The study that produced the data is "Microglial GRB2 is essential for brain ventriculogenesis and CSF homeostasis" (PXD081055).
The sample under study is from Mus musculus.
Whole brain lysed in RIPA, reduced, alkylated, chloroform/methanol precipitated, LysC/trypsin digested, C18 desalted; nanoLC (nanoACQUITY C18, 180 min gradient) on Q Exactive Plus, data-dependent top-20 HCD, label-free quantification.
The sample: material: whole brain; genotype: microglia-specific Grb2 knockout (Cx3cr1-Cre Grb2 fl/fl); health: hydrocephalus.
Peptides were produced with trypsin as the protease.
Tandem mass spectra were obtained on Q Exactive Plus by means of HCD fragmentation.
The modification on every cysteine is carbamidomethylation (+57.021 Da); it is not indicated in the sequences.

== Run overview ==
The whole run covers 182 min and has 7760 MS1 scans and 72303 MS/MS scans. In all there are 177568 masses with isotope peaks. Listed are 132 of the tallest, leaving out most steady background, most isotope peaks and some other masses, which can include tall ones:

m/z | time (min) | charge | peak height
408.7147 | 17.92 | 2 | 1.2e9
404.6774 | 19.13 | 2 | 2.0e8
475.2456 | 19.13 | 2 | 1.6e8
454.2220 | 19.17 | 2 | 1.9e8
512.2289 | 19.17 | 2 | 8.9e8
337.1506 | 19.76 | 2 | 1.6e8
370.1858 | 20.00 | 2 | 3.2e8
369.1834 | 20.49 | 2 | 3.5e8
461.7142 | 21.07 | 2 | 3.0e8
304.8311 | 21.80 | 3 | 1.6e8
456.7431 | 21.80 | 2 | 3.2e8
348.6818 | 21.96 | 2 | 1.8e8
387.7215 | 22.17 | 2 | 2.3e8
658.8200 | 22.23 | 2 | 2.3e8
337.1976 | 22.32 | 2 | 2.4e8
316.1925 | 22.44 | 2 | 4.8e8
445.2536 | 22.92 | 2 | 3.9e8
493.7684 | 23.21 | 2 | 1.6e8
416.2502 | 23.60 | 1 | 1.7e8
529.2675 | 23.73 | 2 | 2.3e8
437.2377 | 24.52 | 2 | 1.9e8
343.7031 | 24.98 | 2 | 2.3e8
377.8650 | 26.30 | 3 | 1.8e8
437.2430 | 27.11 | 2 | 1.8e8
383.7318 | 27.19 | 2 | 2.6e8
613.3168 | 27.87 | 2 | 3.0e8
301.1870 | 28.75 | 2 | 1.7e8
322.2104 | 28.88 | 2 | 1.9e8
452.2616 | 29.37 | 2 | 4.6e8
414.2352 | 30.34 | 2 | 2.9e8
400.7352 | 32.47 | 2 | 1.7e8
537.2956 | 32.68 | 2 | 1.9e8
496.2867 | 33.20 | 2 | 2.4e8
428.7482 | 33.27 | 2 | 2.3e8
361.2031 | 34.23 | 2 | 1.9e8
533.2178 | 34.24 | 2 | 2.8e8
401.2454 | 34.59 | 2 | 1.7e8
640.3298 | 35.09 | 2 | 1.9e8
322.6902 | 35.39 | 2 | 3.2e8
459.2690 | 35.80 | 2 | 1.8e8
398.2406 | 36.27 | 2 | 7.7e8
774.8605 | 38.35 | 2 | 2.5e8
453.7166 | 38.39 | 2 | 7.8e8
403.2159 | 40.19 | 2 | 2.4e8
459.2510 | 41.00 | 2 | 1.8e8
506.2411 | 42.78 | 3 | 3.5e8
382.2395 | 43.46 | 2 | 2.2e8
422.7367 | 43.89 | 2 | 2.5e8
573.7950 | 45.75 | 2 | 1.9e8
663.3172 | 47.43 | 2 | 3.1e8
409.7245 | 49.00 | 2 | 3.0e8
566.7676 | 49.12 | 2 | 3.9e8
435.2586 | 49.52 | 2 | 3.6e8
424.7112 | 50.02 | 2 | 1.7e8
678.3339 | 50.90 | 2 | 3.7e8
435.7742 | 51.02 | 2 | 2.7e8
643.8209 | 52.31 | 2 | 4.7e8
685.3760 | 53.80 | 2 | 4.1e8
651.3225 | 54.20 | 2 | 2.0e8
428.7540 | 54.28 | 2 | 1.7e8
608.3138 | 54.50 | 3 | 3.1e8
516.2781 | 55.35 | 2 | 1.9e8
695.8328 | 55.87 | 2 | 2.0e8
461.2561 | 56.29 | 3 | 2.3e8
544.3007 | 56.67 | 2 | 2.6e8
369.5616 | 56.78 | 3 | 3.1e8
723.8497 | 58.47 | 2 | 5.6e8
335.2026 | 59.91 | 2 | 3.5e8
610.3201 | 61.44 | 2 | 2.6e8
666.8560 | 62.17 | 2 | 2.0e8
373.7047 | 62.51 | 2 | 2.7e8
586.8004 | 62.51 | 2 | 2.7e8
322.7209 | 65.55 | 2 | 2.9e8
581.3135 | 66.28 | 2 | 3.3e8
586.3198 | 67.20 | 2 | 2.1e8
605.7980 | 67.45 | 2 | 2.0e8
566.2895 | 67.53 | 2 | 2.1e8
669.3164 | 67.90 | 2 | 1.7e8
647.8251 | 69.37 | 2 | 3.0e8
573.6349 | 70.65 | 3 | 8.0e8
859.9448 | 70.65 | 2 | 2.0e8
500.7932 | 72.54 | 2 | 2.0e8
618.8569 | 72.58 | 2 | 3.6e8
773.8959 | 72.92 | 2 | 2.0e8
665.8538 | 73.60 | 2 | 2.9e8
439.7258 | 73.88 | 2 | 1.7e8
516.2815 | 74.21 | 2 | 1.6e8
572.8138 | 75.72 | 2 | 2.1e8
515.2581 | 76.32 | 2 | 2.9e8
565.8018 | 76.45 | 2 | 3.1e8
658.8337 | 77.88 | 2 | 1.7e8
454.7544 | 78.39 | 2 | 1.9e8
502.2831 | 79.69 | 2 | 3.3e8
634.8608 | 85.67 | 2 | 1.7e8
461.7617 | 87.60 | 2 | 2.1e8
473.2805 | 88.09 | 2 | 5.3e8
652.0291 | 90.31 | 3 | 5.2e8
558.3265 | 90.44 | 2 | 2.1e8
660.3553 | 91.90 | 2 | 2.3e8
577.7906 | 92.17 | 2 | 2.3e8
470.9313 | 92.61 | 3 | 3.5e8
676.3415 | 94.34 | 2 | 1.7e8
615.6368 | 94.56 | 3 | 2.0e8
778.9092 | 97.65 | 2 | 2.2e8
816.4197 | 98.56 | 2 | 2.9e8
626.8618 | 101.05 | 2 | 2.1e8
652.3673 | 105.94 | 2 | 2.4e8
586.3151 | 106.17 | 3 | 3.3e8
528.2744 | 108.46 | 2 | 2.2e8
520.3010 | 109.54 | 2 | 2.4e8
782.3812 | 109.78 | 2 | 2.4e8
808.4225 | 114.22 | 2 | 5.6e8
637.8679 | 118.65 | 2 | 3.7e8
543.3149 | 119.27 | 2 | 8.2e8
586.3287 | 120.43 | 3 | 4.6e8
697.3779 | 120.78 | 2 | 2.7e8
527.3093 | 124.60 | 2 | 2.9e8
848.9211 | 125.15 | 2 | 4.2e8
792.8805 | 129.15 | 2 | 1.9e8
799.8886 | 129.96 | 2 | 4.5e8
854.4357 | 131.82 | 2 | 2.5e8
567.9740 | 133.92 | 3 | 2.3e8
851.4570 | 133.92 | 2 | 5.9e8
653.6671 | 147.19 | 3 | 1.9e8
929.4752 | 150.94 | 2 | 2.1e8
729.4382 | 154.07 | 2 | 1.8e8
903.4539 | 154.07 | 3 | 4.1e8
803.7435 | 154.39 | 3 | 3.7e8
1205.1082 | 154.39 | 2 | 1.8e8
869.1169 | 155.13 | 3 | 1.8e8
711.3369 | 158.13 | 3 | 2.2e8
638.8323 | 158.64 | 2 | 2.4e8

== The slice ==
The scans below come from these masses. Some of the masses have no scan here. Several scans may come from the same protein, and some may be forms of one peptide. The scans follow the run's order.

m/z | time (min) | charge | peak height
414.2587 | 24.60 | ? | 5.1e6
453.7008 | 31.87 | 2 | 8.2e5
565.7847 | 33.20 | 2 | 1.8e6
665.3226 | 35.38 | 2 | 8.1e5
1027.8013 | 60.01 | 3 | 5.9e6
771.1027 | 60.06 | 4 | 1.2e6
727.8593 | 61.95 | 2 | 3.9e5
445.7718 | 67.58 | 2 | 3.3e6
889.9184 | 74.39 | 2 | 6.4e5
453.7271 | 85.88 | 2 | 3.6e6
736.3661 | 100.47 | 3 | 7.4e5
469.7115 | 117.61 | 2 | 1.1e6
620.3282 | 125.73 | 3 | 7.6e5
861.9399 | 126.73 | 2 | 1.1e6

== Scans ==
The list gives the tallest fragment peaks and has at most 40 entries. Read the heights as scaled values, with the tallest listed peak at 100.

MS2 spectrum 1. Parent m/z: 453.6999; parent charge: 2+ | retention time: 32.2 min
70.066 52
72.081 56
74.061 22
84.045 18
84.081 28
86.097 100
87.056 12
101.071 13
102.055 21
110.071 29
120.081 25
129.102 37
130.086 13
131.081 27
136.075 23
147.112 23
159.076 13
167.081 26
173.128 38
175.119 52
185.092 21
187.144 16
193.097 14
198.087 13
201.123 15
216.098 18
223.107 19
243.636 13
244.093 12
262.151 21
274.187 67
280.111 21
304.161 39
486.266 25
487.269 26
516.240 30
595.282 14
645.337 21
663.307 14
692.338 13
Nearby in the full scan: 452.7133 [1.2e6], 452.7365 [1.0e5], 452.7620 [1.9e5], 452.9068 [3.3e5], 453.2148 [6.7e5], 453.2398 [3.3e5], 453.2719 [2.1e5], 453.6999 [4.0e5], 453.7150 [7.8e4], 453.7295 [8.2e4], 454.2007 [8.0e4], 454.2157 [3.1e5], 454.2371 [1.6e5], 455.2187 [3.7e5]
Possible peptides:
- NEFPDER	98%
From: Glycerophosphodiester phosphodiesterase 1 (Gde1, Q9JL56)
Explained peaks: 70.066 [imm P] | 84.045 [imm E-H2O] | 87.056 [a1] | 102.055 [imm E] | 120.081 [imm F] | 175.119 [y1] | 216.098 [a2] | 244.093 [b2] | 304.161 [y2] | 516.240 [y4] | 663.307 [y5]

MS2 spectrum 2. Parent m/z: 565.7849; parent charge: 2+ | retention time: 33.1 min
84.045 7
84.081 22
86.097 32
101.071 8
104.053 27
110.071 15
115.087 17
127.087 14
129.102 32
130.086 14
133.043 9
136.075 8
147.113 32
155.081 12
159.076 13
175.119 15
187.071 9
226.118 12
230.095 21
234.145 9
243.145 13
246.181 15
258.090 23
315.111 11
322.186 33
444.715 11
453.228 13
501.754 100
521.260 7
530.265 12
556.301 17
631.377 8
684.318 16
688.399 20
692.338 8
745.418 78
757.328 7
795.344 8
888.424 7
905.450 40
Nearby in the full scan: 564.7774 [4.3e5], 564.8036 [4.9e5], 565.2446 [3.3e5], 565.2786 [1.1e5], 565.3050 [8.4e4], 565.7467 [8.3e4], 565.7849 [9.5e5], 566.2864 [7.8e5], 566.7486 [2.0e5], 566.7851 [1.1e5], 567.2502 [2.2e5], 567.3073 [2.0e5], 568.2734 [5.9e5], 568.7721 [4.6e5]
Possible peptides:
- AGPCGGGGSALVK	99%
From: Calcium/calmodulin-dependent protein kinase kinase 2 (Camkk2, Q8C078)
Explained peaks: 84.081 [imm K-NH3] | 86.097 [imm L/I] | 101.071 [a2] | 127.087 [GP-CO internal] | 129.102 [y1-H2O] | 130.086 [y1-NH3] | 133.043 [imm C(cam)] | 147.113 [y1] | 155.081 [GP internal] | 159.076 [SA internal] | 226.118 [b3] | 230.095 [PC-CO internal] | 246.181 [y2] | 258.090 [PC internal] | 315.111 [GPC internal] | 444.715 [y10-NH3++] | 453.228 [y10++] | 501.754 [y11++] | 521.260 [y12-H2O++] | 530.265 [y12++] | 631.377 [y7] | 688.399 [y8] | 745.418 [y9] | 888.424 [y10-NH3] | 905.450 [y10]

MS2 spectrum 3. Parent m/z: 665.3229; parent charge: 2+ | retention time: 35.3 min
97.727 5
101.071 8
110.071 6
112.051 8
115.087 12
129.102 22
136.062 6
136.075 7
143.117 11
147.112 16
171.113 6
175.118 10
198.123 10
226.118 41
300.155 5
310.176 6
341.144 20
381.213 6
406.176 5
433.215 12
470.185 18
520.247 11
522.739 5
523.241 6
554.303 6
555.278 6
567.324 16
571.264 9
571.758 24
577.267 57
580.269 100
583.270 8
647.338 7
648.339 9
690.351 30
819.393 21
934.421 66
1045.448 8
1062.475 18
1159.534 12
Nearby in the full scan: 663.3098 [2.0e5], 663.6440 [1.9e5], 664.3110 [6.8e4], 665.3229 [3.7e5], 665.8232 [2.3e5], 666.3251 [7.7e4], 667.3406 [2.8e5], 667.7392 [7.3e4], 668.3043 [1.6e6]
Possible peptides:
- VAPQDELGSGGGSR	99%
From: Calcium/calmodulin-dependent protein kinase kinase 2 (Camkk2, Q8C078)
Explained peaks: 101.071 [imm Q] | 143.117 [a2] | 171.113 [b2] | 175.118 [y1] | 198.123 [PQ-CO internal] | 226.118 [PQ internal] | 300.155 [ELG internal] | 341.144 [PQD internal] | 433.215 [y5] | 470.185 [PQDE internal] | 520.247 [y6] | 522.739 [y11-H2O++] | 523.241 [y11-H2O++ 13C] | 571.264 [y12-H2O++] | 571.758 [y12-NH3++] | 577.267 [y7] | 580.269 [y12++] | 583.270 [PQDEL internal] | 690.351 [y8] | 819.393 [y9] | 934.421 [y10] | 1045.448 [y11-NH3] | 1062.475 [y11] | 1159.534 [y12]

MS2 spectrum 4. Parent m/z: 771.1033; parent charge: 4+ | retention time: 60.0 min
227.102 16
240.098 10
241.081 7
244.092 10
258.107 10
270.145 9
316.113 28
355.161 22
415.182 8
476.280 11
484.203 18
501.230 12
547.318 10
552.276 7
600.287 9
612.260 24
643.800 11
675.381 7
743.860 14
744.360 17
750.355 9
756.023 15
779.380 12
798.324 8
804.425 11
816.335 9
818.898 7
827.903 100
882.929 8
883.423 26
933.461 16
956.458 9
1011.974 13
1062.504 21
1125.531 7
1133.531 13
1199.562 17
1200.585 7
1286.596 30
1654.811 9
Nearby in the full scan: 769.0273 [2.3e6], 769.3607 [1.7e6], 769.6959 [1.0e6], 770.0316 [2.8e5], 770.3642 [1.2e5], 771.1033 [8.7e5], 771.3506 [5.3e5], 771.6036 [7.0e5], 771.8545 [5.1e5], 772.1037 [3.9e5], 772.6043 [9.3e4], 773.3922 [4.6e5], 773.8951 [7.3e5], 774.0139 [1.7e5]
Possible peptides:
- GEEVDQSAPEQEQPATVSHEEEQASTIR	99%
From: Band 4.1-like protein 3 (Epb41l3, Q9WV92)
Explained peaks: 227.102 [PE internal] | 240.098 [EQ-H2O internal] | 244.092 [DQ internal] | 258.107 [EQ internal] | 270.145 [PAT internal] | 316.113 [b3] | 355.161 [PEQ internal] | 415.182 [b4] | 476.280 [y4] | 484.203 [PEQE internal] | 547.318 [y5] | 552.276 [y15+++] | 600.287 [y10++] | 612.260 [PEQEQ internal] | 643.800 [y11++] | 675.381 [y6] | 743.860 [y13++] | 744.360 [y13++ 13C] | 756.023 [y20+++] | 779.380 [y14++] | 798.324 [b8-H2O] | 804.425 [y7] | 816.335 [b8] | 818.898 [y15-H2O++] | 827.903 [y15++] | 882.929 [y16-H2O++] | 883.423 [y16-NH3++] | 933.461 [y8] | 956.458 [y17++] | 1011.974 [y18-NH3++] | 1062.504 [y9] | 1133.531 [y20++] | 1199.562 [y10] | 1286.596 [y11] | 1654.811 [y15]

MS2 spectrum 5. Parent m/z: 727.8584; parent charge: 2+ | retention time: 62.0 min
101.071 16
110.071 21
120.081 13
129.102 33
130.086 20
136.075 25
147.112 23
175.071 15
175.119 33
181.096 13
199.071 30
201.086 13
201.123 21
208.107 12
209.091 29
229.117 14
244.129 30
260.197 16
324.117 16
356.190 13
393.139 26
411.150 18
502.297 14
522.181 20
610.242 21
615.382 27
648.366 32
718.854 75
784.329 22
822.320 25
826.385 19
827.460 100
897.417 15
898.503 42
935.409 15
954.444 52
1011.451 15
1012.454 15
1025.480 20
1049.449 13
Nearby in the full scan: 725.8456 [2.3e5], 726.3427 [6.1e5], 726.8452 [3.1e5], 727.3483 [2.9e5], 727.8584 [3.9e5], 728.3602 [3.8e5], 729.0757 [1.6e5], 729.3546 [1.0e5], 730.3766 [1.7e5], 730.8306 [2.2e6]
Possible peptides:
- QPDSEAPDLNQLK	99%
From: RIKEN cDNA 2900026A02 gene (2900026A02Rik, A0A1D5RLN6)
Explained peaks: 101.071 [a1] | 129.102 [y1-H2O] | 130.086 [y1-NH3] | 147.112 [y1] | 201.086 [EA internal] | 201.123 [DL-CO internal] | 208.107 [b2-H2O] | 209.091 [b2-NH3] | 229.117 [DL internal] | 260.197 [y2] | 324.117 [b3-NH3] | 356.190 [LNQ internal] | 411.150 [b4-NH3] | 502.297 [y4] | 610.242 [b6-H2O] | 615.382 [y5] | 718.854 [parent-H2O++] | 822.320 [b8-H2O] | 827.460 [y7] | 898.503 [y8] | 935.409 [b9-H2O] | 1049.449 [b10-H2O]

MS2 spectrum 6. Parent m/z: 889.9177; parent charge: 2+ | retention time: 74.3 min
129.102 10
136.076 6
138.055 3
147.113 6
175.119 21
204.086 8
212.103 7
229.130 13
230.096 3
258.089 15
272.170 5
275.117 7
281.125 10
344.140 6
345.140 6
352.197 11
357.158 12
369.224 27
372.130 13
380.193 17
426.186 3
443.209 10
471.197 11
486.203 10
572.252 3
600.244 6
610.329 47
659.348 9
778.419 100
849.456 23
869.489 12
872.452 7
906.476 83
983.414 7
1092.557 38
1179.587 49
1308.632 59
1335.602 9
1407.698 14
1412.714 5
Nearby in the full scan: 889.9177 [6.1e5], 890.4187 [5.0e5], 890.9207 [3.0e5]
Possible peptides:
- GGPCVESWGAPAPGSPPR	99%
From: Calcium/calmodulin-dependent protein kinase kinase 2 (Camkk2, Q8C078)
Explained peaks: 175.119 [y1] | 212.103 [b3] | 230.096 [PC-CO internal] | 258.089 [PC internal] | 272.170 [y2] | 344.140 [a4] | 352.197 [y3-NH3] | 357.158 [PCV internal] | 369.224 [y3] | 372.130 [b4] | 443.209 [a5] | 471.197 [b5] | 486.203 [PCVE internal] | 572.252 [a6] | 600.244 [b6] | 610.329 [y6] | 778.419 [y8] | 849.456 [y9] | 906.476 [y10] | 1092.557 [y11] | 1179.587 [y12] | 1308.632 [y13] | 1407.698 [y14]

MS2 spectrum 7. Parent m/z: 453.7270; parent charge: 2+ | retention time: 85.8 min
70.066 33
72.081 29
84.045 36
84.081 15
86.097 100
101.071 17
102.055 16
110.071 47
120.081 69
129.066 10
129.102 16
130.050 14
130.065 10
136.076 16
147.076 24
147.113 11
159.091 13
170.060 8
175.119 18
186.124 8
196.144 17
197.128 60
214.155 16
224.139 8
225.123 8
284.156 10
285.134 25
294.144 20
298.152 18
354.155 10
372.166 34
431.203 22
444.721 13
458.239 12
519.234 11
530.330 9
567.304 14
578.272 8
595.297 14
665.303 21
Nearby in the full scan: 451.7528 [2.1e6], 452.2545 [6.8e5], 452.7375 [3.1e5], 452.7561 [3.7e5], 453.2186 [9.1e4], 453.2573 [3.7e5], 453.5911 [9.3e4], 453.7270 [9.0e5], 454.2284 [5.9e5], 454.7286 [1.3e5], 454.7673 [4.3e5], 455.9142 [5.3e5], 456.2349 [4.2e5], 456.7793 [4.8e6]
Possible peptides:
- QLSFHFQ	99%
From: Tryptophan--tRNA ligase, cytoplasmic (Wars1, P32921)
Explained peaks: 84.045 [imm Q-NH3] | 86.097 [imm L/I] | 101.071 [a1] | 110.071 [imm H] | 120.081 [imm F] | 129.066 [y1-H2O] | 130.050 [y1-NH3] | 147.076 [y1] | 214.155 [a2] | 224.139 [b2-H2O] | 225.123 [b2-NH3] | 285.134 [FH internal] | 294.144 [y2] | 298.152 [b5-H2O++] | 354.155 [SFH-H2O internal] | 372.166 [SFH internal] | 431.203 [y3] | 444.721 [parent-H2O++] | 458.239 [b4-H2O] | 519.234 [SFHF internal] | 578.272 [y4] | 595.297 [b5-H2O] | 665.303 [y5]

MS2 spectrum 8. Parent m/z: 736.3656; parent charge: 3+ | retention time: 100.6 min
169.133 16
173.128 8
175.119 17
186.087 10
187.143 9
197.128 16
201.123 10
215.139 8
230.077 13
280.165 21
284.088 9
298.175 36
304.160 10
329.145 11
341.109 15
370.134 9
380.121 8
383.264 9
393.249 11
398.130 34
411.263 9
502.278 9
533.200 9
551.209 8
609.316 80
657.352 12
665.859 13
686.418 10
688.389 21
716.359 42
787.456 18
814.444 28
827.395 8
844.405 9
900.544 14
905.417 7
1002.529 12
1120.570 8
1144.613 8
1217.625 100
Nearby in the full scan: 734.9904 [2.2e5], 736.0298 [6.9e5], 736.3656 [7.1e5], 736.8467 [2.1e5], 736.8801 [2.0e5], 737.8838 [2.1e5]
Possible peptides:
- EGDGGYPVTIPGPHLPVSEER via the M+1 peak	90%
From: Rho guanine nucleotide exchange factor 12 (Arhgef12, Q8R4H2)
Explained peaks: 169.133 [PV-CO internal] | 173.128 [VT-CO internal] | 175.119 [y1] | 187.143 [TI-CO internal] | 197.128 [PV internal] | 201.123 [VT internal] | 215.139 [TI internal] | 230.077 [GDG internal] | 280.165 [PVT-H2O internal] | 284.088 [b3-H2O] | 298.175 [PVT internal] | 304.160 [y2] | 341.109 [b4-H2O] | 398.130 [b5-H2O] | 411.263 [PVTI internal] | 502.278 [PGPHL internal] | 609.316 [y11++] | 665.859 [y12++] | 716.359 [y6] | 814.444 [y15++] | 1120.570 [y10] | 1217.625 [y11]

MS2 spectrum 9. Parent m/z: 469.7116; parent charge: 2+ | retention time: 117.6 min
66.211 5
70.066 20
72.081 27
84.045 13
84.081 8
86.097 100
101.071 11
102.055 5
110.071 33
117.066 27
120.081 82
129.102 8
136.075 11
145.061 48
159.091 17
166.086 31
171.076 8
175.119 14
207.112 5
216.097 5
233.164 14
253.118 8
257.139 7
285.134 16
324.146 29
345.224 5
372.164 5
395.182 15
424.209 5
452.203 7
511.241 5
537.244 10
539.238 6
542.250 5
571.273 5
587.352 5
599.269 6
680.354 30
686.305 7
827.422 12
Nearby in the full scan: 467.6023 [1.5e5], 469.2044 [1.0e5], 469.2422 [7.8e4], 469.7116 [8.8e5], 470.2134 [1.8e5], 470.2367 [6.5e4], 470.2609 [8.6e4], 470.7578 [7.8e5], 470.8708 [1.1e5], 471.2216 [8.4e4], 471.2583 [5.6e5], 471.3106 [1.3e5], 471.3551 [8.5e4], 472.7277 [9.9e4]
Possible peptides:
- SGAWHFSF	99%
From: Band 4.1-like protein 3 (Epb41l3, Q9WV92)
Explained peaks: 110.071 [imm H] | 117.066 [a2] | 120.081 [imm F] | 145.061 [b2] | 159.091 [imm W] | 166.086 [y1] | 216.097 [b3] | 253.118 [y2] | 257.139 [HF-CO internal] | 285.134 [HF internal] | 324.146 [WH internal] | 372.164 [HFS internal] | 395.182 [AWH internal] | 452.203 [GAWH internal] | 511.241 [a5] | 537.244 [y4] | 539.238 [b5] | 542.250 [AWHF internal] | 686.305 [b6]

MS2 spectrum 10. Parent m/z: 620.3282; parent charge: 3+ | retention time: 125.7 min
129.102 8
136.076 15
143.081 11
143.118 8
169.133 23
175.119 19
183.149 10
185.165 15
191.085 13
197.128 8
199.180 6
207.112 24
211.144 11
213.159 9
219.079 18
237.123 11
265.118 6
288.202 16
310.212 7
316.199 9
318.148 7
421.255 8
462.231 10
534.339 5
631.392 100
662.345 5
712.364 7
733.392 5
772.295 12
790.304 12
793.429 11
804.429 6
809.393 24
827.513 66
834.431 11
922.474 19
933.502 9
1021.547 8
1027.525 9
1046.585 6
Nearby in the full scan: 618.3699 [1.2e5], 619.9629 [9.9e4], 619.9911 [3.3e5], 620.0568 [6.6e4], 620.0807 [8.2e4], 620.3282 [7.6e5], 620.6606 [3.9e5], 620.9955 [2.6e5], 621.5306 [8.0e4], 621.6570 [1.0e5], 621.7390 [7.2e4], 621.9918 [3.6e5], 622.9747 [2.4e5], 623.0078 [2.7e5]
Possible peptides:
- SFQEALHLVTATVGTER	90%
From: RIKEN cDNA 2900026A02 gene (2900026A02Rik, A0A1D5RLN6)
Explained peaks: 175.119 [y1] | 207.112 [a2] | 462.231 [y4] | 662.345 [y6] | 804.429 [y15-NH3++] | 834.431 [y8] | 933.502 [y9] | 1046.585 [y10]
Likely co-fragmented peptide: SMVLGYWDIR/2 at m/z 620.31, with 219.079 [b2] | 288.202 [y2] | 318.148 [b3] | 809.393 [y6] | 922.474 [y7] | 1021.547 [y8]

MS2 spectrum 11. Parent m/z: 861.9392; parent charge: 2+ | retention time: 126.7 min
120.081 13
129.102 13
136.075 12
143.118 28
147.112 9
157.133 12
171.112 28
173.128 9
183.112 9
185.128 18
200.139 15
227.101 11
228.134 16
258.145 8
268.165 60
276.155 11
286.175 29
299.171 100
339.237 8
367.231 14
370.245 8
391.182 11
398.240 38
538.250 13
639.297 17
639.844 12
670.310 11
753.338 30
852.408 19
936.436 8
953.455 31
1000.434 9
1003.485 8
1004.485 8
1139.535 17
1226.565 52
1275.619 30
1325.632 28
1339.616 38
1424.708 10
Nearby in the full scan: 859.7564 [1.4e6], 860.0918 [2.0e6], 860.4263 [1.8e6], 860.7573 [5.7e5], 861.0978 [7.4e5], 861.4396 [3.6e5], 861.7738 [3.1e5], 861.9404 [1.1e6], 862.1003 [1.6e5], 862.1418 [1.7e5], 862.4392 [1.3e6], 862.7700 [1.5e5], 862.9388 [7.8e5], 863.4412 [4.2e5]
Possible peptides:
- GIQVVSWTVNTFDEK	99%
From: Glycerophosphodiester phosphodiesterase 1 (Gde1, Q9JL56)
Explained peaks: 120.081 [imm F] | 129.102 [y1-H2O] | 143.118 [a2] | 147.112 [y1] | 171.112 [b2] | 200.139 [QV-CO internal] | 228.134 [QV internal] | 258.145 [y2-H2O] | 268.165 [VVS-H2O internal] | 276.155 [y2] | 286.175 [VVS internal] | 299.171 [b3] | 370.245 [a4] | 391.182 [y3] | 398.240 [b4] | 538.250 [y4] | 639.297 [y5] | 753.338 [y6] | 852.408 [y7] | 936.436 [y8-NH3] | 953.455 [y8] | 1139.535 [y9] | 1226.565 [y10] | 1325.632 [y11] | 1424.708 [y12]

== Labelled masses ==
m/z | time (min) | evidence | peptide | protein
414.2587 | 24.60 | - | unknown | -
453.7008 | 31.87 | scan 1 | NEFPDER | Gde1
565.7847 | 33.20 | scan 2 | AGPCGGGGSALVK | Camkk2
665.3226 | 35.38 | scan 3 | VAPQDELGSGGGSR | Camkk2
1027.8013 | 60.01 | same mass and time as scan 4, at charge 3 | GEEVDQSAPEQEQPATVSHEEEQASTIR | Epb41l3
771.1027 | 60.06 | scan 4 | GEEVDQSAPEQEQPATVSHEEEQASTIR | Epb41l3
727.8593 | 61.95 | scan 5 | QPDSEAPDLNQLK | RIKEN cDNA 2900026A02 gene (A0A1D5RLN6)
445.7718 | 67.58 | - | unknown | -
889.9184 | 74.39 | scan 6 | GGPCVESWGAPAPGSPPR | Camkk2
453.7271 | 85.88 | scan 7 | QLSFHFQ | Wars1
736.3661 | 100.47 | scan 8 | EGDGGYPVTIPGPHLPVSEER via the M+1 peak | Arhgef12
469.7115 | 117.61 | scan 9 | SGAWHFSF | Epb41l3
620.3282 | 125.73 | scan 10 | SFQEALHLVTATVGTER | RIKEN cDNA 2900026A02 gene (A0A1D5RLN6)
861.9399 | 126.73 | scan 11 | GIQVVSWTVNTFDEK | Gde1

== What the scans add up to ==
- Scans 1 and 11: 2 peptides of Glycerophosphodiester phosphodiesterase 1 (Gde1, Q9JL56). These scans cover residues 147-153 and 293-307 of its 331 residues.
- Scans 2, 3 and 6: 3 peptides of Calcium/calmodulin-dependent protein kinase kinase 2 (Camkk2, Q8C078). These scans cover residues 14-27 and 545-575 of its 588 residues.
- Scans 4 and 9: 2 peptides of Band 4.1-like protein 3 (Epb41l3, Q9WV92). These scans cover residues 185-192 and 750-777 of its 929 residues.
- Scans 5 and 10: 2 peptides of RIKEN cDNA 2900026A02 gene (2900026A02Rik, A0A1D5RLN6). These scans cover residues 25-41 and 86-98 of its 385 residues.